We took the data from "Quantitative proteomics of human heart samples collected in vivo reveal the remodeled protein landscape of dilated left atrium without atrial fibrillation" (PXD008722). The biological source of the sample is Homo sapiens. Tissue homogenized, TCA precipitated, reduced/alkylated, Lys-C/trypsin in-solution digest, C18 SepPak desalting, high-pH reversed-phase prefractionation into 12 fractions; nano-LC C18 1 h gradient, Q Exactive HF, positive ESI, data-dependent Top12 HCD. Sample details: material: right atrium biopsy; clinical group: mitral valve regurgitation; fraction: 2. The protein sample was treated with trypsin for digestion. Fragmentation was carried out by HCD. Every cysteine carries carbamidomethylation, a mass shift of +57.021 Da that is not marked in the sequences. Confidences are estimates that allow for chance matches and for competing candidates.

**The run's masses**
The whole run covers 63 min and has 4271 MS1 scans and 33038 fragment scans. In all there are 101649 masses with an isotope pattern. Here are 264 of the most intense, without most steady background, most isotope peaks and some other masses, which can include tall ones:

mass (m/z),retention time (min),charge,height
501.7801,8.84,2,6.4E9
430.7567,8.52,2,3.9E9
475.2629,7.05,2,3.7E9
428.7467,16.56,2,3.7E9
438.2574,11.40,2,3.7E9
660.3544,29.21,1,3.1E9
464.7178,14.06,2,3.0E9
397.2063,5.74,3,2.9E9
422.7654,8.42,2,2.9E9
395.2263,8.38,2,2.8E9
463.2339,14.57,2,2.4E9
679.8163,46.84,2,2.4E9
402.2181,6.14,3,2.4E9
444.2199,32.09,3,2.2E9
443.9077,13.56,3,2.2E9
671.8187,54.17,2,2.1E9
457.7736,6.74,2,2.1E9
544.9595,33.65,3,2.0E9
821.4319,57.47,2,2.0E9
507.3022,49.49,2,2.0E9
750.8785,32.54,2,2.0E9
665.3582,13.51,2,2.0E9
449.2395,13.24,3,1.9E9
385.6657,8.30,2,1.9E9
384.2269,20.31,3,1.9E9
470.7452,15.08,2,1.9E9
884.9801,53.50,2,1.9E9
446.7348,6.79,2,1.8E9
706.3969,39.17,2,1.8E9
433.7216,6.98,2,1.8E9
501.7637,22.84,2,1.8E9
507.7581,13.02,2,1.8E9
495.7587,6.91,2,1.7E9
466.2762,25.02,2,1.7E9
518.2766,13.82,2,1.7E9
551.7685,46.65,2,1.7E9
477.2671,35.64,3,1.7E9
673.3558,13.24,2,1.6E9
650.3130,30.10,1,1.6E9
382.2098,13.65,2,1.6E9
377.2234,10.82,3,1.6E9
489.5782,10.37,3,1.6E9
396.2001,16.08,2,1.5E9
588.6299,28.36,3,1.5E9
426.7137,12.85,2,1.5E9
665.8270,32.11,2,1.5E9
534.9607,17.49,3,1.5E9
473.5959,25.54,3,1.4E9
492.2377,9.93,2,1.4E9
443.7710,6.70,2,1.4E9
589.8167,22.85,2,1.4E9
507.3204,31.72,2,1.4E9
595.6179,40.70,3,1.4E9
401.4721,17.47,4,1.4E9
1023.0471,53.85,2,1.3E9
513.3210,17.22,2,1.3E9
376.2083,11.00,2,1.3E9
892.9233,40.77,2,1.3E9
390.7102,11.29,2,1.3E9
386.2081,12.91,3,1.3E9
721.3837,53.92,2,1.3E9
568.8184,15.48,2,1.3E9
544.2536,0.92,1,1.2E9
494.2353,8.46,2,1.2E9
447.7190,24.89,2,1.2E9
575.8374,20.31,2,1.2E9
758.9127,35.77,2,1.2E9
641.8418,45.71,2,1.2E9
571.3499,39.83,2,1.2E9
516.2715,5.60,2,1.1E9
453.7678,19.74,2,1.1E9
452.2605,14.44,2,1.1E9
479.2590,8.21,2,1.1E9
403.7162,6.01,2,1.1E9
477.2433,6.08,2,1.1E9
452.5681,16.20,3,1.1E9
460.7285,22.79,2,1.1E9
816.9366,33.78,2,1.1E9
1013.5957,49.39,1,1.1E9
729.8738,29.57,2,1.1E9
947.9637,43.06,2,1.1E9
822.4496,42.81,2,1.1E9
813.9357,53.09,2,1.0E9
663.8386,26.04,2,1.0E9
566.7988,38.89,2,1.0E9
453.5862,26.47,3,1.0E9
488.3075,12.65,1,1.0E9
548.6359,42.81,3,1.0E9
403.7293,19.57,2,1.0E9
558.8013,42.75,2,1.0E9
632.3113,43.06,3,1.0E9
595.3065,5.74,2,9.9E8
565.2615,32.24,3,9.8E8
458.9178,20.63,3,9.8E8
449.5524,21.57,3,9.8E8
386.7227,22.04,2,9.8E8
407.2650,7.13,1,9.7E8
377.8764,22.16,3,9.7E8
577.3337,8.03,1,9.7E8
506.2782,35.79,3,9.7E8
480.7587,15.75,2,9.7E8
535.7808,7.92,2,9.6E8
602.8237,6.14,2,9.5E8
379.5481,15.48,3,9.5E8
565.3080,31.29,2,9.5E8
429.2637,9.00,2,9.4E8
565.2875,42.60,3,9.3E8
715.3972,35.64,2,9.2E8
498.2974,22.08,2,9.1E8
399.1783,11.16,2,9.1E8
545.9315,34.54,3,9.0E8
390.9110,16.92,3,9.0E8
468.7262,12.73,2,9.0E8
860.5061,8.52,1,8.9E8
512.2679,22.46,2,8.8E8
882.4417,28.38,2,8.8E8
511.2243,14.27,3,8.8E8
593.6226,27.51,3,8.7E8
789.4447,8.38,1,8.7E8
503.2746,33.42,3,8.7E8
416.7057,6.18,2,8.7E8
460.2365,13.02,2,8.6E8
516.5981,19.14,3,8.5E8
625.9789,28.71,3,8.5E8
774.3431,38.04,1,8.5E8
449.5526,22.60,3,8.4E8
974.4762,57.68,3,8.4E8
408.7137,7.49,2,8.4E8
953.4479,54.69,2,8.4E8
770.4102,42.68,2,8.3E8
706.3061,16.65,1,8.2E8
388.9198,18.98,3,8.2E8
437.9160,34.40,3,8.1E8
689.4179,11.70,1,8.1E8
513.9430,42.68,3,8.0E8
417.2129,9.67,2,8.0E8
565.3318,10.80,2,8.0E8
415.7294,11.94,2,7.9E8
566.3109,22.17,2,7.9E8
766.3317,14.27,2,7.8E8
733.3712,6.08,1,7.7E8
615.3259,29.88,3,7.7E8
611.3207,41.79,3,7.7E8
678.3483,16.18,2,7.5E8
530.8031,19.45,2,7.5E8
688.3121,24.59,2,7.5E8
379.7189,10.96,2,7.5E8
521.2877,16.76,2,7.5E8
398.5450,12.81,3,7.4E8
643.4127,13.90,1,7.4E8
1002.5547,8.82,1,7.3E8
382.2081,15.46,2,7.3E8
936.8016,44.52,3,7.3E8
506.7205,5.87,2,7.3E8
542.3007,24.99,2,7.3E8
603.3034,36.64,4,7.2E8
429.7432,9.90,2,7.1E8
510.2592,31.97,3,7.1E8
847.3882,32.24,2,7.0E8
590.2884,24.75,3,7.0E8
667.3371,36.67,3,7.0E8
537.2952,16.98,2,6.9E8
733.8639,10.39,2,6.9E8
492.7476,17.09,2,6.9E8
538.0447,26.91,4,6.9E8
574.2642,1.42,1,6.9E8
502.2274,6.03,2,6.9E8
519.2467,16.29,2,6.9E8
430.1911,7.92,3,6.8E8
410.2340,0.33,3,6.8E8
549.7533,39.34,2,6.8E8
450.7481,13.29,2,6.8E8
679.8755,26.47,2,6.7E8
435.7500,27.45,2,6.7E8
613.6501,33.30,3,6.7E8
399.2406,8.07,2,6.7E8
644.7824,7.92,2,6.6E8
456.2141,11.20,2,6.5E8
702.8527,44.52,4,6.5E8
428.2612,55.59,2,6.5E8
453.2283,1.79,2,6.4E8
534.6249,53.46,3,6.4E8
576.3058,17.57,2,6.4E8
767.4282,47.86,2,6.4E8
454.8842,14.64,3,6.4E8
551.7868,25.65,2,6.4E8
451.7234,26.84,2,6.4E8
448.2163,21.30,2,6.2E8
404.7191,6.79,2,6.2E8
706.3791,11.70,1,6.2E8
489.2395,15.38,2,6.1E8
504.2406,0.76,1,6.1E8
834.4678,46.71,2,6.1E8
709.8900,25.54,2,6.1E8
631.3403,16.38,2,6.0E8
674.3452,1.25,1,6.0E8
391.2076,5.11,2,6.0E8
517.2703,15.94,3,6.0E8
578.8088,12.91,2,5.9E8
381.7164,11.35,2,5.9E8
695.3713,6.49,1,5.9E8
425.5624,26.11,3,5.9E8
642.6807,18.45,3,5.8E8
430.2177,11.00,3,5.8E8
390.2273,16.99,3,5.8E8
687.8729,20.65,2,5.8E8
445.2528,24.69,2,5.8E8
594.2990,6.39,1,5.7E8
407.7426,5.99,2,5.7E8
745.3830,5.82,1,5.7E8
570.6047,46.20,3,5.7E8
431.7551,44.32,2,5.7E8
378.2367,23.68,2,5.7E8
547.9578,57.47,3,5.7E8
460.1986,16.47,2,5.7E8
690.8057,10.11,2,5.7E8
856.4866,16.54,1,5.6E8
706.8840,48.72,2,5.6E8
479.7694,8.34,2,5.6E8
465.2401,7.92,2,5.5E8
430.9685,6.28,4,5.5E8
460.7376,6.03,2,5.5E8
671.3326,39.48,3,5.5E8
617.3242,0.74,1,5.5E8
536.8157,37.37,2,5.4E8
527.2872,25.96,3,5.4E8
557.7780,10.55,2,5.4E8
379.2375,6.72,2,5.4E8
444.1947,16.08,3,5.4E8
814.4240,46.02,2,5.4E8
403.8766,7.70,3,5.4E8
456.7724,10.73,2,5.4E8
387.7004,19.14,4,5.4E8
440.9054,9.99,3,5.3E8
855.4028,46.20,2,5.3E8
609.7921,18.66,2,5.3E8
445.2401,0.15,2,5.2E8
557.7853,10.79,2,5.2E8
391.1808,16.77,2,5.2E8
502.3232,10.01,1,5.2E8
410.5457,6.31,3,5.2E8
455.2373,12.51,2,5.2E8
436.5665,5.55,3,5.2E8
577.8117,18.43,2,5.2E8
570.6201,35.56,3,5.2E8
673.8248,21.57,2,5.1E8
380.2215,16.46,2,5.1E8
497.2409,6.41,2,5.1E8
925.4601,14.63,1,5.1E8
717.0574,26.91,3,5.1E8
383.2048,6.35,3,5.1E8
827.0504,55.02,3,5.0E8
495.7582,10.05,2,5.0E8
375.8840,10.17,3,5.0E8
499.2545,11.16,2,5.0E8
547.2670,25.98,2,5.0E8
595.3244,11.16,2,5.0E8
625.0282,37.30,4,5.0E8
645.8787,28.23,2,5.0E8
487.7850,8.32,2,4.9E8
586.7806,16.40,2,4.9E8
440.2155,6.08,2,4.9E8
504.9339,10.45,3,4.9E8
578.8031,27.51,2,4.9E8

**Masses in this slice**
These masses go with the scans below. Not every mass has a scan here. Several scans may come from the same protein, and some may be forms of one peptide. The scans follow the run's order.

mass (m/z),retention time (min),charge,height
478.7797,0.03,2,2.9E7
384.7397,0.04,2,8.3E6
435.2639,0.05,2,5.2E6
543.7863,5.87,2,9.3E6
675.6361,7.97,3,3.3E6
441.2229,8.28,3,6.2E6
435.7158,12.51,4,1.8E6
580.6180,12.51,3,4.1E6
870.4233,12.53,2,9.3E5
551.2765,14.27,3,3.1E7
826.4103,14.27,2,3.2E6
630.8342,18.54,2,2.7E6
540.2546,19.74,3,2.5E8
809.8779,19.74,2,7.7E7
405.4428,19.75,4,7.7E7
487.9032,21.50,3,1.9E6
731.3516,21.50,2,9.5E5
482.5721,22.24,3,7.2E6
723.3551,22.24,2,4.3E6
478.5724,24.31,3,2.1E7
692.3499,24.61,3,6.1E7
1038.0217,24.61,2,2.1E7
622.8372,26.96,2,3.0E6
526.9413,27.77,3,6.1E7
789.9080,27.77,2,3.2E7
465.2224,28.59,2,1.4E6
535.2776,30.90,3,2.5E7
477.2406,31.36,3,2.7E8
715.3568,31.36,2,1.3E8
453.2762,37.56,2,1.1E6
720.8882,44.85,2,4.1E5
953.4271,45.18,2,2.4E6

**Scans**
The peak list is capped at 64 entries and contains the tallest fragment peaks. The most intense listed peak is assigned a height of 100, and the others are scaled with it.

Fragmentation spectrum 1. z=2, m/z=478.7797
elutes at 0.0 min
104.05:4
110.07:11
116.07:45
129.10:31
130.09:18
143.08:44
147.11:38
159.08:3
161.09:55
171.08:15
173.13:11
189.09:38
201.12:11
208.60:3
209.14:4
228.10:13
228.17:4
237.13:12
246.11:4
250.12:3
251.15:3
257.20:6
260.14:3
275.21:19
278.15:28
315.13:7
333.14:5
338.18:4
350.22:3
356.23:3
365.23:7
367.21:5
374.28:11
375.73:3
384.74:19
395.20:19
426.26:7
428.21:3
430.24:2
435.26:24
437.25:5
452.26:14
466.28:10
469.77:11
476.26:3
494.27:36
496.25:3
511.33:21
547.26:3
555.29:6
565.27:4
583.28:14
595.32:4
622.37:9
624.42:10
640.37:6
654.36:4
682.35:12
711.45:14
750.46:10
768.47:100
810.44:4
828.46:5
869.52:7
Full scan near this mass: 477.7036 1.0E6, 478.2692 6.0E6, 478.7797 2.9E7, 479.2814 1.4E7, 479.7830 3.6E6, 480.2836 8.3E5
Best match: STGSIHVKK (near certain)
From: Isoform 6 of PDZ and LIM domain protein 5 (PDLIM5, Q96HC4-6)
Fragment matches: 110.07 = imm. H; 129.10 = y1-18; 130.09 = y1-17; 147.11 = y1; 159.08 = TG internal; 161.09 = a2; 171.08 = b2-18; 173.13 = SI-28 internal; 189.09 = b2; 201.12 = SI internal; 209.14 = HV-28 internal; 228.10 = b3-18; 228.17 = VK internal; 237.13 = HV internal; 246.11 = b3; 251.15 = IH internal; 257.20 = y2-18; 275.21 = y2; 315.13 = b4-18; 333.14 = b4; 338.18 = SIH internal; 350.22 = IHV internal; 356.23 = y6^2; 365.23 = HVK internal; 374.28 = y3; 375.73 = y7-18^2; 384.74 = y7^2; 395.20 = GSIH internal; 426.26 = y8-18^2; 428.21 = b5-18; 435.26 = y8^2; 437.25 = SIHV internal; 469.77 = precursor-18^2; 511.33 = y4; 555.29 = a6; 565.27 = b6-18; 583.28 = b6; 624.42 = y5; 654.36 = a7; 682.35 = b7; 711.45 = y6; 750.46 = y7-18; 768.47 = y7; 810.44 = b8; 869.52 = y8

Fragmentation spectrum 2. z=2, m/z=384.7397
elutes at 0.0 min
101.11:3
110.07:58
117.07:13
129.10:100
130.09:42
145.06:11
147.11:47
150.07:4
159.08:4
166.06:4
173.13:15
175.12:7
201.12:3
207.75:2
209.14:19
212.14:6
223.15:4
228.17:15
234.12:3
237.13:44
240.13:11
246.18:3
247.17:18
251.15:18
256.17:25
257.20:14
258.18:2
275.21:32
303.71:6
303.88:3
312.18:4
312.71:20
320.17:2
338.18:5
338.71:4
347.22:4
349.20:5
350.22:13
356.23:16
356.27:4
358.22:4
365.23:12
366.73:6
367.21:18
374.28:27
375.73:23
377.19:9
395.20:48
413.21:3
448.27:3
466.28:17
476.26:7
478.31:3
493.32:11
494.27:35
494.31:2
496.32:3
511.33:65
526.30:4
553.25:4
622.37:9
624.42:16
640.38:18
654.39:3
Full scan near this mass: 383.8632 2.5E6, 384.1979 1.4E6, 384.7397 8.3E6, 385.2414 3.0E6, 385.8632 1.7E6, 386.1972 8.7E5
Compared with scan 1, this peptide measures about 188.08 Da lighter. Shared peaks include scan 1's y1, y2, y3, y4, y5 and y6^2. Moved by the same mass: scan 1's b4 to 145.06 (b2 here), b6 to 395.20 (b4 here), b7 to 494.27 (b5 here), b8 to 622.37 (b6 here).
Best match: GSIHVKK (near certain)
From: Isoform 6 of PDZ and LIM domain protein 5 (PDLIM5, Q96HC4-6)
Fragment matches: 101.11 = imm. K; 110.07 = imm. H; 117.07 = a2; 129.10 = y1-18; 130.09 = y1-17; 145.06 = b2; 147.11 = y1; 173.13 = SI-28 internal; 201.12 = SI internal; 209.14 = HV-28 internal; 223.15 = IH-28 internal; 228.17 = VK internal; 237.13 = HV internal; 240.13 = b3-18; 251.15 = IH internal; 256.17 = y4^2; 257.20 = y2-18; 258.18 = y2-17; 275.21 = y2; 312.71 = y5^2; 320.17 = SIH-18 internal; 338.18 = SIH internal; 347.22 = y6-18^2; 350.22 = IHV internal; 356.23 = y6^2; 356.27 = y3-18; 365.23 = HVK internal; 367.21 = a4; 374.28 = y3; 375.73 = precursor-18^2; 377.19 = b4-18; 395.20 = b4; 466.28 = a5; 476.26 = b5-18; 478.31 = IHVK internal; 493.32 = y4-18; 494.27 = b5; 494.31 = y4-17; 511.33 = y4; 622.37 = b6; 624.42 = y5

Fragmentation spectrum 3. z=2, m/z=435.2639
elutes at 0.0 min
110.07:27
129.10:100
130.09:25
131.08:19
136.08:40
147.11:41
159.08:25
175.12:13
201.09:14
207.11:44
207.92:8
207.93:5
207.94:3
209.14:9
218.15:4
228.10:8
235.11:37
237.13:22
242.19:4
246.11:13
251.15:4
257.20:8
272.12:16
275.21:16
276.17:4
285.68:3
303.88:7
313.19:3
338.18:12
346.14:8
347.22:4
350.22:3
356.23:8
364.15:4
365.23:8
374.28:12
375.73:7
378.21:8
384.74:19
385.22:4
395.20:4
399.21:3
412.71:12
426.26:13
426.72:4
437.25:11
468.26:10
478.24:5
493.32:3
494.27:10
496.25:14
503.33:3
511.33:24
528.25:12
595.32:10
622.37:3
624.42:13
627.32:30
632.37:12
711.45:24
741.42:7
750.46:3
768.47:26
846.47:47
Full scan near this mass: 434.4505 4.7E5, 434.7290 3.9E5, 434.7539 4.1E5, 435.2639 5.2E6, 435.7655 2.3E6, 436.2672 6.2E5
Compared with scan 1, this peptide measures about 87.03 Da lighter. The peaks in common include scan 1's y2, y3, y4, y5, y6, y6^2, y7 and y7^2. Moved by the same mass: that scan's b3 to 159.08 (b2 here), b4 to 246.11 (b3 here), b6 to 496.25 (b5 here), b7 to 595.32 (b6 here).
Best match: TGSIHVKK (near certain)
From: Isoform 6 of PDZ and LIM domain protein 5 (PDLIM5, Q96HC4-6)
Fragment matches: 110.07 = imm. H; 129.10 = y1-18; 130.09 = y1-17; 131.08 = a2; 147.11 = y1; 159.08 = b2; 228.10 = b3-18; 246.11 = b3; 257.20 = y2-18; 275.21 = y2; 338.18 = SIH internal; 347.22 = y6-18^2; 350.22 = IHV internal; 356.23 = y6^2; 365.23 = HVK internal; 374.28 = y3; 375.73 = y7-18^2; 384.74 = y7^2; 395.20 = GSIH internal; 426.26 = precursor-18^2; 437.25 = SIHV internal; 468.26 = a5; 478.24 = b5-18; 493.32 = y4-18; 496.25 = b5; 511.33 = y4; 595.32 = b6; 624.42 = y5; 711.45 = y6; 750.46 = y7-18; 768.47 = y7

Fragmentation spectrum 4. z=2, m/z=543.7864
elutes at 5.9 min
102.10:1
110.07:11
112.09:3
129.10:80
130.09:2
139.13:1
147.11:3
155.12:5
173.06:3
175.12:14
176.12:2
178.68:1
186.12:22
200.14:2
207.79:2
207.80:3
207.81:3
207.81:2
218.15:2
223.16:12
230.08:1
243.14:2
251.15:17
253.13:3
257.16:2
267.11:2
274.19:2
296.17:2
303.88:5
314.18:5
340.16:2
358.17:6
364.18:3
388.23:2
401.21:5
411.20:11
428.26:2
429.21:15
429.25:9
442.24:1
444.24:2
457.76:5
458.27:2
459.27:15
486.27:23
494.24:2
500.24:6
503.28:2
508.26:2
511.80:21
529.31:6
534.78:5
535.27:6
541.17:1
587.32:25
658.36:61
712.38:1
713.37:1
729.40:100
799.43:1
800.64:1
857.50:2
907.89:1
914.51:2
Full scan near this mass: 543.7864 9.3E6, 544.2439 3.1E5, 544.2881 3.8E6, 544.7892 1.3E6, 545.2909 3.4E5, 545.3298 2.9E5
Best match: DGGKAAQANVR (near certain)
From: Isoform 6 of PDZ and LIM domain protein 5 (PDLIM5, Q96HC4-6) (or a close relative)
Fragment matches: 112.09 = imm. R-17; 173.06 = b2; 175.12 = y1; 186.12 = GK internal; 200.14 = KA internal; 230.08 = b3; 243.14 = GGK internal; 257.16 = y2-17; 274.19 = y2; 314.18 = GGKA internal; 340.16 = b4-18; 358.17 = b4; 388.23 = y3; 401.21 = a5; 411.20 = b5-18; 429.21 = b5; 429.25 = y8^2; 442.24 = y4-17; 457.76 = y9^2; 459.27 = y4; 486.27 = y10^2; 500.24 = b6; 534.78 = precursor-18^2; 535.27 = precursor-17^2; 587.32 = y5; 658.36 = y6; 712.38 = y7-17; 729.40 = y7; 857.50 = y8; 914.51 = y9

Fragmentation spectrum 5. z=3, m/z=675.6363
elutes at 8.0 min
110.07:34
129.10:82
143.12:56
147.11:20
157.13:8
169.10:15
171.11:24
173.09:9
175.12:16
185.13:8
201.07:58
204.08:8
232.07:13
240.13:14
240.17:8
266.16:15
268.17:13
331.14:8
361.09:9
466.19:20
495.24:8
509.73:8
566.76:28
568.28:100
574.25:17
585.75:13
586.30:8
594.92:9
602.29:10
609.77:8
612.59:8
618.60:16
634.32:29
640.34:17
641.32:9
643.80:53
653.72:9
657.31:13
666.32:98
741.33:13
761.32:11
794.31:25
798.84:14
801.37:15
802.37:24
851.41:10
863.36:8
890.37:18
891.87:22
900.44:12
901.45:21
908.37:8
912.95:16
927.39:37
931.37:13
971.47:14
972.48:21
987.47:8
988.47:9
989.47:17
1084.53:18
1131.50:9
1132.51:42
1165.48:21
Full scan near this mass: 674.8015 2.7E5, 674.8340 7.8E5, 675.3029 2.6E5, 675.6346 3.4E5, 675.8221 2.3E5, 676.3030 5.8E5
Best match: GIAGEDTKSPHHSENECR as its M+1 isotope (near certain)
From: A-kinase anchor protein SPHKAP (SPHKAP, Q2M3C7)
Fragment matches: 110.07 = imm. H; 143.12 = a2; 171.11 = b2; 175.12 = y1; 466.19 = y7^2; 594.92 = y15^3; 618.60 = y16^3; 741.33 = y12^2; 794.31 = y6; 798.84 = y13^2; 863.36 = y14^2; 891.87 = y15^2; 927.39 = y16^2; 931.37 = y7; 1165.48 = y9

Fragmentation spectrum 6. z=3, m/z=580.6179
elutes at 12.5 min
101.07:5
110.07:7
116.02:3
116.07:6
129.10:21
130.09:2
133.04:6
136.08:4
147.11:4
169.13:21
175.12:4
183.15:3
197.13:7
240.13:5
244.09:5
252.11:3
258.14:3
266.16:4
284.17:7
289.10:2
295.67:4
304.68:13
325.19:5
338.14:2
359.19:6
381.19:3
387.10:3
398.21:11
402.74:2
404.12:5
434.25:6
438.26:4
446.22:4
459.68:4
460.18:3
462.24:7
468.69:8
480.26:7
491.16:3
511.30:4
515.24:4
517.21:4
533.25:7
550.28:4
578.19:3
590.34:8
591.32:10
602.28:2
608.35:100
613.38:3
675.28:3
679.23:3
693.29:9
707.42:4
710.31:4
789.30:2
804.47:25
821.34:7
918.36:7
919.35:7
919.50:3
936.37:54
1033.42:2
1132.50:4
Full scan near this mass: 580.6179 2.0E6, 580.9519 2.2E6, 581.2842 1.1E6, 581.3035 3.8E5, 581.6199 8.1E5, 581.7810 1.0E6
Best match: KETSSCQDPVPINHK (near certain)
From: A-kinase anchor protein SPHKAP (SPHKAP, Q2M3C7)
Fragment matches: 101.07 = imm. Q; 110.07 = imm. H; 129.10 = y1-18; 130.09 = y1-17; 133.04 = imm. C(cam); 147.11 = y1; 169.13 = PV-28 internal; 197.13 = PV internal; 240.13 = b2-18; 244.09 = QD internal; 252.11 = NH internal; 258.14 = b2; 266.16 = y2-18; 284.17 = y2; 289.10 = CQ internal; 304.68 = y5^2; 325.19 = PIN internal; 338.14 = b6-18^2; 359.19 = b3; 381.19 = y3-17; 398.21 = y3; 402.74 = y7^2; 404.12 = CQD internal; 446.22 = b4; 459.68 = b8-18^2; 460.18 = b8-17^2; 462.24 = PINH internal; 468.69 = b8^2; 491.16 = SCQD internal; 511.30 = y4; 515.24 = b5-18; 517.21 = b9^2; 533.25 = b5; 591.32 = y5-17; 608.35 = y5; 675.28 = b6-18; 693.29 = b6; 707.42 = y6; 804.47 = y7; 821.34 = b7; 918.36 = b8-18; 919.35 = b8-17; 919.50 = y8; 936.37 = b8; 1033.42 = b9; 1132.50 = b10

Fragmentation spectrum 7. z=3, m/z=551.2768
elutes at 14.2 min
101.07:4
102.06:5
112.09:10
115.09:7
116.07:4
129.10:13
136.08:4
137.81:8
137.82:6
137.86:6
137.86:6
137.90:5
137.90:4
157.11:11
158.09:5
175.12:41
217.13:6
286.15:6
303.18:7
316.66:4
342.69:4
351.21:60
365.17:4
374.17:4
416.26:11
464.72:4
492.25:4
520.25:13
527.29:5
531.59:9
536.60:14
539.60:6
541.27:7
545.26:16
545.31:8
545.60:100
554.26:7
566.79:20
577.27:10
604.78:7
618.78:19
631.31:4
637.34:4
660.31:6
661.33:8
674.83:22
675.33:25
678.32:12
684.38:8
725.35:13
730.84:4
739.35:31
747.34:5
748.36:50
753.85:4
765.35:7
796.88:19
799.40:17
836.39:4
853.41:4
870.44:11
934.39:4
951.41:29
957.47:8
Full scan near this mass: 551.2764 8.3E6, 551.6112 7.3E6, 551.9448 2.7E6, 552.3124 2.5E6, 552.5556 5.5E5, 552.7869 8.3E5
Best match: RFSEGTSADREIQR (near certain)
From: 26S proteasome regulatory subunit 10B (PSMC6, P62333)
Fragment matches: 101.07 = imm. Q; 102.06 = imm. E; 112.09 = imm. R-17; 157.11 = y1-18; 158.09 = y1-17; 175.12 = y1; 286.15 = y2-17; 303.18 = y2; 342.69 = y5-17^2; 351.21 = y5^2; 374.17 = b7-18^2; 416.26 = y3; 492.25 = a4; 520.25 = b4; 527.29 = y4-18; 545.31 = y4; 545.60 = precursor-17^3; 554.26 = b10^2; 566.79 = y10^2; 577.27 = b5; 618.78 = b11^2; 631.31 = y11^2; 660.31 = b6-18; 674.83 = y12^2; 675.33 = b12^2; 678.32 = b6; 684.38 = y5-17; 730.84 = b13-17^2; 739.35 = b13^2; 747.34 = b7-18; 748.36 = y13^2; 765.35 = b7; 799.40 = y6-17; 836.39 = b8; 870.44 = y7-17; 934.39 = b9-17; 951.41 = b9; 957.47 = y8-17

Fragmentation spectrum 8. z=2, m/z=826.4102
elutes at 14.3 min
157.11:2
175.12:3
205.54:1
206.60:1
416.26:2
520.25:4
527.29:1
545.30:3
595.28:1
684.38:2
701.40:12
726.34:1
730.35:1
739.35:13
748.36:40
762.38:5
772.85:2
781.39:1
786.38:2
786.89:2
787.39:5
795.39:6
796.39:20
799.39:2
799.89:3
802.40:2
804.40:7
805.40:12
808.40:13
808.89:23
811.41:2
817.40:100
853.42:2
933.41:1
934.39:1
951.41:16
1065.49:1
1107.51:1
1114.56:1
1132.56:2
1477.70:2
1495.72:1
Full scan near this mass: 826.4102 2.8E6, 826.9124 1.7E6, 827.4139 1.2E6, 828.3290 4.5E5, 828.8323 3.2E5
Same neutral mass as scan 7, in a different charge state and at about the same time. The peaks in common include scan 7's b4, b9, b13^2, y1, y3, y4 and y13^2.
Best match: RFSEGTSADREIQR (very likely)
From: 26S proteasome regulatory subunit 10B (PSMC6, P62333)
Fragment matches: 157.11 = y1-18; 175.12 = y1; 416.26 = y3; 520.25 = b4; 527.29 = y4-18; 545.30 = y4; 684.38 = y5-17; 701.40 = y5; 730.35 = b13-18^2; 739.35 = b13^2; 748.36 = y13^2; 817.40 = precursor-18^2; 933.41 = b9-18; 934.39 = b9-17; 951.41 = b9; 1107.51 = b10; 1114.56 = y10-18; 1132.56 = y10; 1477.70 = b13; 1495.72 = y13

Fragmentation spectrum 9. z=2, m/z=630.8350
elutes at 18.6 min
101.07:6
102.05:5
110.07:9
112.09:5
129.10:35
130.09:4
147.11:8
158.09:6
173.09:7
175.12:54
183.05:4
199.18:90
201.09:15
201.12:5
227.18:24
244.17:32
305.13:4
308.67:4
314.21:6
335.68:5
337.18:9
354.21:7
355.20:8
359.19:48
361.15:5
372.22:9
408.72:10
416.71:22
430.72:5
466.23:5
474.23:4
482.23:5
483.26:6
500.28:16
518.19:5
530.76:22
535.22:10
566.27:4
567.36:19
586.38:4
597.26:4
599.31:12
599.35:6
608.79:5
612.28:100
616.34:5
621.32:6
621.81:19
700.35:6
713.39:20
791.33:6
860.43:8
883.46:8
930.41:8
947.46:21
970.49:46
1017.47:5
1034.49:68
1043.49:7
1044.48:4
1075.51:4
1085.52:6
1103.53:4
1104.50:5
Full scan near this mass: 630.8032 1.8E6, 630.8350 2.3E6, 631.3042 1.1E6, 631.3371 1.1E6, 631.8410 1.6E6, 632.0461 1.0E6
Best match: LISSM(+15.99)NVQQPK (near certain)
From: A-kinase anchor protein SPHKAP (SPHKAP, Q2M3C7)
Fragment matches: 101.07 = imm. Q; 129.10 = y1-18; 130.09 = y1-17; 147.11 = y1; 199.18 = a2; 227.18 = b2; 244.17 = y2; 314.21 = b3; 354.21 = y3-18; 355.20 = y3-17; 361.15 = M(+15.99)NV internal; 372.22 = y3; 430.72 = y7^2; 474.23 = y8^2; 483.26 = y4-17; 500.28 = y4; 599.35 = y5; 713.39 = y6; 860.43 = y7; 883.46 = y8-64; 947.46 = y8; 970.49 = y9-64; 1017.47 = y9-17; 1034.49 = y9

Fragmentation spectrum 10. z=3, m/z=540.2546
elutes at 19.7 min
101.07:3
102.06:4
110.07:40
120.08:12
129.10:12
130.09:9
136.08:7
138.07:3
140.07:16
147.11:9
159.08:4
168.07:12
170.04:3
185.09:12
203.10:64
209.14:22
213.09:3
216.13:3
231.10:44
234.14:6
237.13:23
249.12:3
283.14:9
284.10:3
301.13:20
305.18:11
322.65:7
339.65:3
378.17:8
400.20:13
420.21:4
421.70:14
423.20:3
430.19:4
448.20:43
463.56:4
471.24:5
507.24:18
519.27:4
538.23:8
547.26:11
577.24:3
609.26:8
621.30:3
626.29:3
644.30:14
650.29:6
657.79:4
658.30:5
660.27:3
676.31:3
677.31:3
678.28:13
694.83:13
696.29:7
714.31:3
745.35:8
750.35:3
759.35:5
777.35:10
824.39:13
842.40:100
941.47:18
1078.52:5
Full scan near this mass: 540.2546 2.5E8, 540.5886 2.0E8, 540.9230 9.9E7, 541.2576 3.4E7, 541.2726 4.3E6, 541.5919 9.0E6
Best match: TEFYHVPTHSDASK (near certain)
From: Isoform 6 of PDZ and LIM domain protein 5 (PDLIM5, Q96HC4-6) (or a close relative)
Fragment matches: 102.06 = imm. E; 110.07 = imm. H; 120.08 = imm. F; 129.10 = y1-18; 130.09 = y1-17; 136.08 = imm. Y; 147.11 = y1; 159.08 = AS internal; 203.10 = a2; 209.14 = HV-28 internal; 213.09 = b2-18; 216.13 = y2-18; 231.10 = b2; 234.14 = y2; 237.13 = HV internal; 301.13 = YH internal; 305.18 = y3; 322.65 = y6^2; 339.65 = b5^2; 378.17 = b3; 400.20 = YHV internal; 420.21 = y4; 421.70 = y8^2; 423.20 = PTHS internal; 448.20 = FYH internal; 463.56 = y12^3; 471.24 = y9^2; 507.24 = y5; 538.23 = PTHSD internal; 547.26 = FYHV internal; 577.24 = EFYH internal; 609.26 = PTHSDA internal; 621.30 = y11^2; 626.29 = y6-18; 644.30 = y6; 650.29 = a5; 657.79 = b11^2; 658.30 = b11^2 iso1; 660.27 = b5-18; 678.28 = b5; 694.83 = y12^2; 745.35 = y7; 750.35 = y13-18^2; 759.35 = y13^2; 777.35 = b6; 824.39 = y8-18; 842.40 = y8; 941.47 = y9; 1078.52 = y10

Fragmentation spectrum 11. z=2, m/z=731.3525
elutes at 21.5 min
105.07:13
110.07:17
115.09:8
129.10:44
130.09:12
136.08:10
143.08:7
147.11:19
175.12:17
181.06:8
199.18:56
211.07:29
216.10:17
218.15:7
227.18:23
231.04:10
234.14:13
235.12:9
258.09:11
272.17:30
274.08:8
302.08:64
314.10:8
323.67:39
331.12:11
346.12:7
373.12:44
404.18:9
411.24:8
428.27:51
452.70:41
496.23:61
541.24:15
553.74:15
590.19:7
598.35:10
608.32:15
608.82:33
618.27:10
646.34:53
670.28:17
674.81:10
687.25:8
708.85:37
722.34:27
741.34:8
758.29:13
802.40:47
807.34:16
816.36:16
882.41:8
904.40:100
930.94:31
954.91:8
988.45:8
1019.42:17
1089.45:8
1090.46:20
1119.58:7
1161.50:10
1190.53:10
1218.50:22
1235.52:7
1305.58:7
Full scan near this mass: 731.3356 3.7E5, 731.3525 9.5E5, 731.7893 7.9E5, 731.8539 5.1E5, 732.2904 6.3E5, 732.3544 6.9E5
Best match: LIEDTEDW(+31.99)RPR (very likely)
From: Isoform 6 of PDZ and LIM domain protein 5 (PDLIM5, Q96HC4-6) (or a close relative)
Fragment matches: 175.12 = y1; 199.18 = a2; 227.18 = b2; 272.17 = y2; 346.12 = EDT internal; 411.24 = y3-17; 428.27 = y3; 496.23 = y7^2; 553.74 = y8^2; 618.27 = y9^2; 646.34 = y4; 674.81 = y10^2; 722.34 = precursor-18^2; 816.36 = b7; 1089.45 = y8-17; 1190.53 = b9; 1218.50 = y9-17; 1235.52 = y9

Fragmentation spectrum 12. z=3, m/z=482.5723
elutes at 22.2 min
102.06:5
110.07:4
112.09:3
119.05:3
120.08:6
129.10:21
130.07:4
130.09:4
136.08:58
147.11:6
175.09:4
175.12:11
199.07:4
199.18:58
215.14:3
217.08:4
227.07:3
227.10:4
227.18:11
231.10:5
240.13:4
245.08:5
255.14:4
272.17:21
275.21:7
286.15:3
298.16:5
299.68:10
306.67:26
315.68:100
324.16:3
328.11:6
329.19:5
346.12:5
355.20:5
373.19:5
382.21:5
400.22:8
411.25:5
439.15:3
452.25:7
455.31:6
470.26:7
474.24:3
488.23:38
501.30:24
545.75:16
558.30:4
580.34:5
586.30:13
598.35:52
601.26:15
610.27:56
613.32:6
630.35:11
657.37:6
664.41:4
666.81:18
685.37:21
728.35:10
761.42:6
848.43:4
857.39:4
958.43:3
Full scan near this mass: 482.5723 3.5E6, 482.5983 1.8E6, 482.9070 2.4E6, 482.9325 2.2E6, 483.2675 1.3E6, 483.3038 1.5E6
Relative to scan 11, this peptide measures about 16.00 Da lighter. Shared peaks include scan 11's b2, y1 and y2. Moved by the same mass, divided by the ion's charge: that scan's y4 to 630.35, y7^2 to 488.23, y8^2 to 545.75, y9^2 to 610.27, y10^2 to 666.81.
Best match: LIEDTEDW(+15.99)RPR (likely)
From: Isoform 6 of PDZ and LIM domain protein 5 (PDLIM5, Q96HC4-6) (or a close relative), if the peptide is right
Fragment matches: 102.06 = imm. E; 112.09 = imm. R-17; 175.12 = y1; 199.07 = DT-18 internal; 199.18 = a2; 217.08 = DT internal; 227.07 = ED-18 internal; 227.18 = b2; 231.10 = TE internal; 245.08 = ED internal; 255.14 = y2-17; 272.17 = y2; 315.68 = y4^2; 328.11 = EDT-18 internal; 346.12 = EDT internal; 373.19 = y5^2; 411.25 = y3-17; 488.23 = y7^2; 545.75 = y8^2; 601.26 = y9-18^2; 610.27 = y9^2; 613.32 = y4-17; 630.35 = y4; 666.81 = y10^2; 728.35 = y5-17; 857.39 = y6-17; 958.43 = y7-17

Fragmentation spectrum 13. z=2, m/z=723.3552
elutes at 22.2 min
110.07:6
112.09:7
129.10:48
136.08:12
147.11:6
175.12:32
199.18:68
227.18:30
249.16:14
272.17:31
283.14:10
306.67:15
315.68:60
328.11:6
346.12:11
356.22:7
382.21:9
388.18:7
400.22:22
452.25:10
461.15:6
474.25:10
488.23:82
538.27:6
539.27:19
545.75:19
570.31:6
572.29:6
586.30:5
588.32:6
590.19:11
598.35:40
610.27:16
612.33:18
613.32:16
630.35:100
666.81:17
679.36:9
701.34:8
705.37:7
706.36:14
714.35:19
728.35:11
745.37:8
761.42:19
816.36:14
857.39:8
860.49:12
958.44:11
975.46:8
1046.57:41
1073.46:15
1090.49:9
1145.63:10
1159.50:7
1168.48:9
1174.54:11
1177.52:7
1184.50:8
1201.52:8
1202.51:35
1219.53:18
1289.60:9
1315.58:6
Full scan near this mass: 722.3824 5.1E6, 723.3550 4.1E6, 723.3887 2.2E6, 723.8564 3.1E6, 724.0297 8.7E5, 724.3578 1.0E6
Against scan 11, this peptide measures about 15.99 Da lighter. Recurring here: that scan's b2, b7, y1 and y2. Shifted by that mass, divided by the ion's charge: that scan's b9 to 1174.54, y4 to 630.35, y7^2 to 488.23, y8^2 to 545.75, y9 to 1219.53.
Best match: LIEDTEDW(+15.99)RPR (likely)
From: Isoform 6 of PDZ and LIM domain protein 5 (PDLIM5, Q96HC4-6) (or a close relative), if the peptide is right
Fragment matches: 112.09 = imm. R-17; 175.12 = y1; 199.18 = a2; 227.18 = b2; 272.17 = y2; 328.11 = EDT-18 internal; 346.12 = EDT internal; 356.22 = b3; 461.15 = DTED internal; 488.23 = y7^2; 545.75 = y8^2; 572.29 = b5; 610.27 = y9^2; 612.33 = y4-18; 613.32 = y4-17; 630.35 = y4; 666.81 = y10^2; 701.34 = b6; 714.35 = precursor-18^2; 728.35 = y5-17; 745.37 = y5; 816.36 = b7; 857.39 = y6-17; 958.44 = y7-17; 975.46 = y7; 1073.46 = y8-17; 1090.49 = y8; 1174.54 = b9; 1201.52 = y9-18; 1202.51 = y9-17; 1219.53 = y9; 1315.58 = y10-17

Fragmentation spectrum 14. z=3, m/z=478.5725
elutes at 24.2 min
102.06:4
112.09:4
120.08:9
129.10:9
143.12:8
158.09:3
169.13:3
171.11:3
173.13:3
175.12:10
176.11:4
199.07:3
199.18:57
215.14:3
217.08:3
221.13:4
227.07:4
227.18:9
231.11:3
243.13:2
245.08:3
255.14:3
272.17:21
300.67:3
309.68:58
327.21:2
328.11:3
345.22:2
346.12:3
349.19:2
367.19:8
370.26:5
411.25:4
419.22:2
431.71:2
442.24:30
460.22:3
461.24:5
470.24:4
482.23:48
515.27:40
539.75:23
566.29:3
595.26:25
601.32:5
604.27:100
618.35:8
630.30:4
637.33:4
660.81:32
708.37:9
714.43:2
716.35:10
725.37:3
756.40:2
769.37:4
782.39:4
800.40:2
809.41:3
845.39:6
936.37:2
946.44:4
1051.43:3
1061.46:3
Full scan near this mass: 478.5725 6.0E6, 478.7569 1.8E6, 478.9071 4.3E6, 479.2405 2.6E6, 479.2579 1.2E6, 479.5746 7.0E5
Relative to scan 11, the neutral mass is about 27.99 Da lighter. The peaks in common include scan 11's b2, y1 and y2. Shifted by that mass, divided by the ion's charge: that scan's y4 to 618.35, y7^2 to 482.23, y8^2 to 539.75, y9^2 to 604.27, y10^2 to 660.81.
Best match: LIEDTEDW(+3.99)RPR (very likely)
From: Isoform 6 of PDZ and LIM domain protein 5 (PDLIM5, Q96HC4-6) (or a close relative)
Fragment matches: 102.06 = imm. E; 112.09 = imm. R-17; 158.09 = y1-17; 175.12 = y1; 199.07 = DT-18 internal; 199.18 = a2; 215.14 = IE-28 internal; 217.08 = DT internal; 227.07 = ED-18 internal; 227.18 = b2; 243.13 = IE internal; 245.08 = ED internal; 255.14 = y2-17; 272.17 = y2; 309.68 = y4^2; 328.11 = EDT-18 internal; 346.12 = EDT internal; 367.19 = y5^2; 411.25 = y3-17; 431.71 = y6^2; 482.23 = y7^2; 539.75 = y8^2; 595.26 = y9-18^2; 601.32 = y4-17; 604.27 = y9^2; 618.35 = y4; 630.30 = b10^2; 660.81 = y10^2; 716.35 = y5-17; 845.39 = y6-17; 946.44 = y7-17; 1061.46 = y8-17

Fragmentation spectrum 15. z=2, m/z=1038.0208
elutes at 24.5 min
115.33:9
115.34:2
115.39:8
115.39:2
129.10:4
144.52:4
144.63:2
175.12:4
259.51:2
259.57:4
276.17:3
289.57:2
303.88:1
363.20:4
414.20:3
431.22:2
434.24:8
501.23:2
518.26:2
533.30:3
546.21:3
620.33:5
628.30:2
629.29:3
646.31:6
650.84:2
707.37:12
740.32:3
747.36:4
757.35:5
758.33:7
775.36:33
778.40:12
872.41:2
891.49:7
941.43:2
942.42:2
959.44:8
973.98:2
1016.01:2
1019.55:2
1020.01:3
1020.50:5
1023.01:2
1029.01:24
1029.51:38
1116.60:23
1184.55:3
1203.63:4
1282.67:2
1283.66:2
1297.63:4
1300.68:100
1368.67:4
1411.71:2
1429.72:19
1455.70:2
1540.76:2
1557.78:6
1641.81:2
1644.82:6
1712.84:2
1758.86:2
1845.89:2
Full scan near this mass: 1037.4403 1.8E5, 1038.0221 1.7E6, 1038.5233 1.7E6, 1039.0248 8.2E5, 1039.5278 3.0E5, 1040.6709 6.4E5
Best match: KTSNSQEPSPQLASSVASTR (near certain)
From: Isoform 6 of PDZ and LIM domain protein 5 (PDLIM5, Q96HC4-6)
Fragment matches: 175.12 = y1; 276.17 = y2; 363.20 = y3; 414.20 = b4-17; 431.22 = b4; 434.24 = y4; 501.23 = b5-17; 518.26 = b5; 533.30 = y5; 620.33 = y6; 628.30 = b6-18; 646.31 = b6; 650.84 = y13^2; 707.37 = y7; 747.36 = a7; 757.35 = b7-18; 758.33 = b7-17; 775.36 = b7; 778.40 = y8; 872.41 = b8; 891.49 = y9; 941.43 = b9-18; 942.42 = b9-17; 959.44 = b9; 973.98 = y19^2; 1019.55 = y10; 1029.01 = precursor-18^2; 1029.51 = precursor-17^2; 1116.60 = y11; 1184.55 = b11; 1203.63 = y12; 1282.67 = y13-18; 1283.66 = y13-17; 1297.63 = b12; 1300.68 = y13; 1368.67 = b13; 1411.71 = y14-18; 1429.72 = y14; 1455.70 = b14; 1540.76 = y15-17; 1557.78 = y15; 1641.81 = b16; 1644.82 = y16; 1712.84 = b17; 1758.86 = y17; 1845.89 = y18

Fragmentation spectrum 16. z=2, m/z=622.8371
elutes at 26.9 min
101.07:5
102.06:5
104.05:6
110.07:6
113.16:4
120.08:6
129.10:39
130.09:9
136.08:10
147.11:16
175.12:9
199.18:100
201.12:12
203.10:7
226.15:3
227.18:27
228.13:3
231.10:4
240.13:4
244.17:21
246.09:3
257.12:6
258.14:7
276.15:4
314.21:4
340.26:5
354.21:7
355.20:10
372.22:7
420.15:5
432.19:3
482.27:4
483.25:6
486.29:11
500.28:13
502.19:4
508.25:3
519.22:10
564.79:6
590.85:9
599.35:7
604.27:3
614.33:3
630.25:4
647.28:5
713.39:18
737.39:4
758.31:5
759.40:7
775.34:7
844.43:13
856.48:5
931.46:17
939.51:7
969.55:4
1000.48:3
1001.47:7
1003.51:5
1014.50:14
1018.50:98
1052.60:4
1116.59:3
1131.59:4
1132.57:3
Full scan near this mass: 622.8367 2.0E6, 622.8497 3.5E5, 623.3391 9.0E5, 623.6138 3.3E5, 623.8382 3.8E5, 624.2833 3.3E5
Relative to scan 9, the neutral mass is about 16.00 Da lighter. The peaks in common include scan 9's b2, b3, y1, y2, y3, y4, y5 and y6. Moved by the same mass: scan 9's y7 to 844.43, y8 to 931.46, y9 to 1018.50.
Best match: LISSMNVQQPK (near certain)
From: A-kinase anchor protein SPHKAP (SPHKAP, Q2M3C7)
Fragment matches: 101.07 = imm. Q; 104.05 = imm. M; 129.10 = y1-18; 130.09 = y1-17; 147.11 = y1; 199.18 = a2; 201.12 = IS internal; 226.15 = y2-18; 227.18 = b2; 228.13 = VQ internal; 244.17 = y2; 246.09 = MN internal; 257.12 = QQ internal; 314.21 = b3; 354.21 = y3-18; 355.20 = y3-17; 372.22 = y3; 420.15 = SSMN internal; 432.19 = SMNV internal; 482.27 = y4-18; 483.25 = y4-17; 500.28 = y4; 599.35 = y5; 614.33 = precursor-17^2; 713.39 = y6; 844.43 = y7; 931.46 = y8; 1001.47 = y9-17; 1018.50 = y9; 1131.59 = y10

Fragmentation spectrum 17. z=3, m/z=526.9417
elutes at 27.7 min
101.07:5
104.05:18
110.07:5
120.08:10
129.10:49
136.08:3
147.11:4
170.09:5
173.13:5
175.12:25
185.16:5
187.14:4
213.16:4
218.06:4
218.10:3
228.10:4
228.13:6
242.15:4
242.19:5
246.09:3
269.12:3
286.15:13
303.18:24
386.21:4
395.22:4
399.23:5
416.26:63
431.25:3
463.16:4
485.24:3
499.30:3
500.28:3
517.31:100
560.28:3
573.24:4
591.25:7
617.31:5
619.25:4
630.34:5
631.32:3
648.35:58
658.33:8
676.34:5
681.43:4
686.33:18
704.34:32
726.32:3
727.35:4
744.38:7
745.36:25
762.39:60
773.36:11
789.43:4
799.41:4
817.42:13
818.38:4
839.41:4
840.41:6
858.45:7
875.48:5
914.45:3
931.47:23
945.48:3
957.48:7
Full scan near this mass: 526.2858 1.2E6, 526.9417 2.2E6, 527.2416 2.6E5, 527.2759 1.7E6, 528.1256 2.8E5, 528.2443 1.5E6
Best match: IKGCTGSLNMTLQR (very likely) / KIGCTGSLNMTLQR (long shot)
The peaks leave doubt about the order of one residue pair.
From: Isoform 6 of PDZ and LIM domain protein 5 (PDLIM5, Q96HC4-6) (or a close relative)
Fragment matches (top candidate): 101.07 = imm. Q; 104.05 = imm. M; 175.12 = y1; 218.06 = GC internal; 218.10 = NM-28 internal; 228.13 = LN internal; 242.15 = LQ internal; 242.19 = b2; 246.09 = NM internal; 286.15 = y2-17; 303.18 = y2; 399.23 = y3-17; 416.26 = y3; 499.30 = y4-18; 500.28 = y4-17; 517.31 = y4; 560.28 = b5; 617.31 = b6; 630.34 = y5-18; 631.32 = y5-17; 648.35 = y5; 676.34 = a7; 686.33 = b7-18; 704.34 = b7; 744.38 = y6-18; 745.36 = y6-17; 762.39 = y6; 789.43 = a8; 799.41 = b8-18; 817.42 = b8; 858.45 = y7-17; 875.48 = y7; 914.45 = b9-17; 931.47 = b9; 945.48 = y8-17

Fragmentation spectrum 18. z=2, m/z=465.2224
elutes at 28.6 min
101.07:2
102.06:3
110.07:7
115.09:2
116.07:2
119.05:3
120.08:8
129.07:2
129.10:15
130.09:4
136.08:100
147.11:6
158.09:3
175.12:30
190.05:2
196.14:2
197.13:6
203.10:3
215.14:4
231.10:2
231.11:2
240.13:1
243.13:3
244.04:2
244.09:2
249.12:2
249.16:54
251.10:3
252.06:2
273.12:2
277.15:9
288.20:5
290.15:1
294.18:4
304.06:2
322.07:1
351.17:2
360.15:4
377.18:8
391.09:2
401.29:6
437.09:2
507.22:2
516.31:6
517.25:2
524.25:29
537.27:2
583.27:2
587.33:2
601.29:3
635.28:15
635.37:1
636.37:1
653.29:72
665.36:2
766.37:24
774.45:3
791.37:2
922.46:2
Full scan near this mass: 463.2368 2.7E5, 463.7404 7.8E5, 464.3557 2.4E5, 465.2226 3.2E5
Best match: YLEFSDR (near certain)
From: Microtubule-actin cross-linking factor 1, isoforms 1/2/3/4/5 (MACF1, Q9UPN3)
Fragment matches: 102.06 = imm. E; 120.08 = imm. F; 136.08 = imm. Y; 158.09 = y1-17; 175.12 = y1; 215.14 = LE-28 internal; 243.13 = LE internal; 249.16 = a2; 273.12 = y2-17; 277.15 = b2; 290.15 = y2; 360.15 = y3-17; 377.18 = y3; 507.22 = y4-17; 524.25 = y4; 635.28 = y5-18; 653.29 = y5; 766.37 = y6

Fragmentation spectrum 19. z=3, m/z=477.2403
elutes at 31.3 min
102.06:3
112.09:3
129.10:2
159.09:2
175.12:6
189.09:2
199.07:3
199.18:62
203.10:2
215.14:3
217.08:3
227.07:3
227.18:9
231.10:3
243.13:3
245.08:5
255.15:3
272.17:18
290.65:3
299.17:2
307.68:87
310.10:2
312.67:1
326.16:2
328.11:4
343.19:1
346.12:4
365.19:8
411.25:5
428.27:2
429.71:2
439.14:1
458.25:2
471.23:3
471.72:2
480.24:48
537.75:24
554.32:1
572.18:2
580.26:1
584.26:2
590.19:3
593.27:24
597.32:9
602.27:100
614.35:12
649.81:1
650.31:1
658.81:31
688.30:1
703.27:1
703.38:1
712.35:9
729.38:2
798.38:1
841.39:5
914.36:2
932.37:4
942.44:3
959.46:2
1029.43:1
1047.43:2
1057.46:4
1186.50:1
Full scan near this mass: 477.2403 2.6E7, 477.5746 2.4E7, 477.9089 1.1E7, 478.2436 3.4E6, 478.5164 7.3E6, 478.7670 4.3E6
Compared with scan 14, the neutral mass is about 4.00 Da lighter. The peaks in common include that scan's b2, y1 and y2. Moved by the same mass, divided by the ion's charge: that scan's y4 to 614.35, y4^2 to 307.68, y5^2 to 365.19, y6^2 to 429.71, y7^2 to 480.24.
Best match: LIEDTEDWRPR (near certain)
From: Isoform 6 of PDZ and LIM domain protein 5 (PDLIM5, Q96HC4-6) (or a close relative)
Fragment matches: 102.06 = imm. E; 112.09 = imm. R-17; 159.09 = imm. W; 175.12 = y1; 189.09 = DT-28 internal; 199.07 = DT-18 internal; 199.18 = a2; 203.10 = TE-28 internal; 215.14 = IE-28 internal; 217.08 = DT internal; 227.07 = ED-18 internal; 227.18 = b2; 231.10 = TE internal; 243.13 = IE internal; 245.08 = ED internal; 255.15 = y2-17; 272.17 = y2; 299.17 = y4-17^2; 307.68 = y4^2; 328.11 = EDT-18 internal; 343.19 = WR internal; 346.12 = EDT internal; 365.19 = y5^2; 411.25 = y3-17; 428.27 = y3; 429.71 = y6^2; 471.23 = precursor-18^3; 471.72 = y7-17^2; 480.24 = y7^2; 537.75 = y8^2; 593.27 = y9-18^2; 597.32 = y4-17; 602.27 = y9^2; 614.35 = y4; 649.81 = y10-18^2; 650.31 = y10-18^2 iso1; 658.81 = y10^2; 712.35 = y5-17; 729.38 = y5; 841.39 = y6-17; 942.44 = y7-17; 959.46 = y7; 1057.46 = y8-17; 1186.50 = y9-17

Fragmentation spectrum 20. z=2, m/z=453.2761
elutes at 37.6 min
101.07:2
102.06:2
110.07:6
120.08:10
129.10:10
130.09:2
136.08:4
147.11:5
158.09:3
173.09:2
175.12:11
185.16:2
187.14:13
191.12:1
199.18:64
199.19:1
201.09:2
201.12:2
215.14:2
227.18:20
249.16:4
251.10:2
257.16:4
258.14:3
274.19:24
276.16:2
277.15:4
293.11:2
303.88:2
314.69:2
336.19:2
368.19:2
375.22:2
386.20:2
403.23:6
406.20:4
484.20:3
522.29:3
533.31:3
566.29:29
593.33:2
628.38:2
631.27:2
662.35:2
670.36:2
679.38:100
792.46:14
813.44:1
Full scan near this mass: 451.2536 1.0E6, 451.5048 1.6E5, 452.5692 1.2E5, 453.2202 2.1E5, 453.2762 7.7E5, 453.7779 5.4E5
Best match: LLLW(+3.99)TQK (likely) / LIEKFQK (long shot)
Different peptides fit this precursor.
From: Microtubule-actin cross-linking factor 1, isoforms 1/2/3/4/5 (MACF1, Q9UPN3), if the peptide is right
Fragment matches (top candidate): 101.07 = imm. Q; 129.10 = y1-18; 130.09 = y1-17; 147.11 = y1; 199.18 = a2; 227.18 = b2; 257.16 = y2-18; 258.14 = y2-17; 566.29 = y4; 662.35 = y5-17; 679.38 = y5; 792.46 = y6

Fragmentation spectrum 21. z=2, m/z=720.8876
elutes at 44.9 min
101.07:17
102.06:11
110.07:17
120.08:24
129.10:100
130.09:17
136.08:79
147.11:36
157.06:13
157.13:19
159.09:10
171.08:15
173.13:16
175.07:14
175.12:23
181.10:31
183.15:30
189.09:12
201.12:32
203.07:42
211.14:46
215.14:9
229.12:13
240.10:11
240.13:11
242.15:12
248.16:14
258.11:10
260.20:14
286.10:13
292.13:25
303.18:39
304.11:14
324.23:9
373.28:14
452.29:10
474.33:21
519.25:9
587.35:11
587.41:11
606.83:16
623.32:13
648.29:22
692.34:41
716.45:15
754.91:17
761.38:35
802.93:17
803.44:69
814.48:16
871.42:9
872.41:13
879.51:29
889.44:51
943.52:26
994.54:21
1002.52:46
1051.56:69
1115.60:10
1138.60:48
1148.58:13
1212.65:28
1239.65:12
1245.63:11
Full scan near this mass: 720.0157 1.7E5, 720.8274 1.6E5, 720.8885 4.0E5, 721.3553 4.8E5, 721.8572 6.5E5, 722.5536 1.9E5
Best match: EVPLIQIETDQR (near certain)
From: A-kinase anchor protein SPHKAP (SPHKAP, Q2M3C7)
Fragment matches: 101.07 = imm. Q; 102.06 = a1; 175.12 = y1; 201.12 = a2; 229.12 = b2; 303.18 = y2; 324.23 = PLI internal; 452.29 = PLIQ internal; 519.25 = y4; 606.83 = y10^2; 648.29 = y5; 761.38 = y6; 871.42 = y7-18; 872.41 = y7-17; 889.44 = y7; 1002.52 = y8; 1115.60 = y9; 1138.60 = b10; 1212.65 = y10

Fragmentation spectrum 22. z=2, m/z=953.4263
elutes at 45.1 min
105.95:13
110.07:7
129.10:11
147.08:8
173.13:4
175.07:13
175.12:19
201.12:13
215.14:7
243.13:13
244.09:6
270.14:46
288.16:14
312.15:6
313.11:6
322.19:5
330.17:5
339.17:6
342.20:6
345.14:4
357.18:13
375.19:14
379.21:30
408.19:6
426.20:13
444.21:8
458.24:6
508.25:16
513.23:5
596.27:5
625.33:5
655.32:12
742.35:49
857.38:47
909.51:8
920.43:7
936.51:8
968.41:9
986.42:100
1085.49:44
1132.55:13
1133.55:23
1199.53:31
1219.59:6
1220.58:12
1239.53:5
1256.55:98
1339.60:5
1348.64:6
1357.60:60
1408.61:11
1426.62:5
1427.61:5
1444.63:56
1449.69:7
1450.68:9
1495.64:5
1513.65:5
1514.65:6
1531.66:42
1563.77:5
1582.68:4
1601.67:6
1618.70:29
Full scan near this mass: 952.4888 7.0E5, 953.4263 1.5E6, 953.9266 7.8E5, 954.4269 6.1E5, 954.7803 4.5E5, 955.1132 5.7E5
Best match: SSLSSSTGNVEDSFEGFR (near certain)
From: Isoform 6 of PDZ and LIM domain protein 5 (PDLIM5, Q96HC4-6)
Fragment matches: 147.08 = a2; 173.13 = SL-28 internal; 175.07 = b2; 175.12 = y1; 201.12 = SL internal; 270.14 = b3-18; 288.16 = b3; 322.19 = y2; 357.18 = b4-18; 375.19 = b4; 379.21 = y3; 444.21 = b5-18; 508.25 = y4; 655.32 = y5; 742.35 = y6; 857.38 = y7; 920.43 = b10; 968.41 = y8-18; 986.42 = y8; 1085.49 = y9; 1199.53 = y10; 1239.53 = y11-17; 1256.55 = y11; 1339.60 = y12-18; 1357.60 = y12; 1426.62 = y13-18; 1427.61 = y13-17; 1444.63 = y13; 1513.65 = y14-18; 1514.65 = y14-17; 1531.66 = y14; 1601.67 = y15-17; 1618.70 = y15

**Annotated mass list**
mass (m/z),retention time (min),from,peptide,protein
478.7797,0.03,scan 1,STGSIHVKK,PDLIM5
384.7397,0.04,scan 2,GSIHVKK,PDLIM5
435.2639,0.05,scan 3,TGSIHVKK,PDLIM5
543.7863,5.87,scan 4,DGGKAAQANVR,PDLIM5 (or a close relative)
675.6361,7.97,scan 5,GIAGEDTKSPHHSENECR as its M+1 isotope,SPHKAP
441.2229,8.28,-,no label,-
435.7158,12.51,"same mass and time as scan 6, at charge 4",KETSSCQDPVPINHK,SPHKAP
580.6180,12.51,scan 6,KETSSCQDPVPINHK,SPHKAP
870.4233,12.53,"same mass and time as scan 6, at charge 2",KETSSCQDPVPINHK,SPHKAP
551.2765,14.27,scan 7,RFSEGTSADREIQR,PSMC6
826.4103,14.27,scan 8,RFSEGTSADREIQR,PSMC6
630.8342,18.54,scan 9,LISSM(+15.99)NVQQPK,SPHKAP
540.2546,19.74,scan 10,TEFYHVPTHSDASK,PDLIM5 (or a close relative)
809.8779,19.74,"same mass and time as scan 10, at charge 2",TEFYHVPTHSDASK,PDLIM5 (or a close relative)
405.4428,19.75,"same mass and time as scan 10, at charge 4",TEFYHVPTHSDASK,PDLIM5 (or a close relative)
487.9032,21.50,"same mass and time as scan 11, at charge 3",LIEDTEDW(+31.99)RPR,PDLIM5 (or a close relative)
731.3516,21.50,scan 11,LIEDTEDW(+31.99)RPR,PDLIM5 (or a close relative)
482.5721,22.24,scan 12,LIEDTEDW(+15.99)RPR (uncertain),"PDLIM5 (or a close relative), if the peptide is right"
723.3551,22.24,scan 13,LIEDTEDW(+15.99)RPR (uncertain),"PDLIM5 (or a close relative), if the peptide is right"
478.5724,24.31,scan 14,LIEDTEDW(+3.99)RPR,PDLIM5 (or a close relative)
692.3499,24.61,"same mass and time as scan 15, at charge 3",KTSNSQEPSPQLASSVASTR,PDLIM5
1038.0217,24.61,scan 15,KTSNSQEPSPQLASSVASTR,PDLIM5
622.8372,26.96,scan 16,LISSMNVQQPK,SPHKAP
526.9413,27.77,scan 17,IKGCTGSLNMTLQR,PDLIM5 (or a close relative)
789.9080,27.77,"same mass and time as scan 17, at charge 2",IKGCTGSLNMTLQR,PDLIM5 (or a close relative)
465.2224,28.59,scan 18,YLEFSDR,MACF1
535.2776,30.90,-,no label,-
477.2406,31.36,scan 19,LIEDTEDWRPR,PDLIM5 (or a close relative)
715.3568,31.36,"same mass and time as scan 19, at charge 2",LIEDTEDWRPR,PDLIM5 (or a close relative)
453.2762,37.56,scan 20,LLLW(+3.99)TQK (uncertain),"MACF1, if the peptide is right"
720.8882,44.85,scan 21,EVPLIQIETDQR,SPHKAP
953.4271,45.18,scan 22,SSLSSSTGNVEDSFEGFR,PDLIM5

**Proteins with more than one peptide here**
- Scans 1, 2, 3, 4, 10, 11, 14, 15, 17, 19 and 22: 9 peptides of Isoform 6 of PDZ and LIM domain protein 5 (PDLIM5, Q96HC4-6). These scans cover residues 35-45, 70-83, 145-158, 161-171, 243-260 and 326-353 of its 625 residues. 4 of the peptides could also come from a close relative. Scans 12 and 13 may belong here too.
- Scans 5, 6, 9, 16 and 21: 4 peptides of A-kinase anchor protein SPHKAP (SPHKAP, Q2M3C7). These scans cover residues 114-124, 837-854, 1403-1417 and 1425-1436 of its 1700 residues.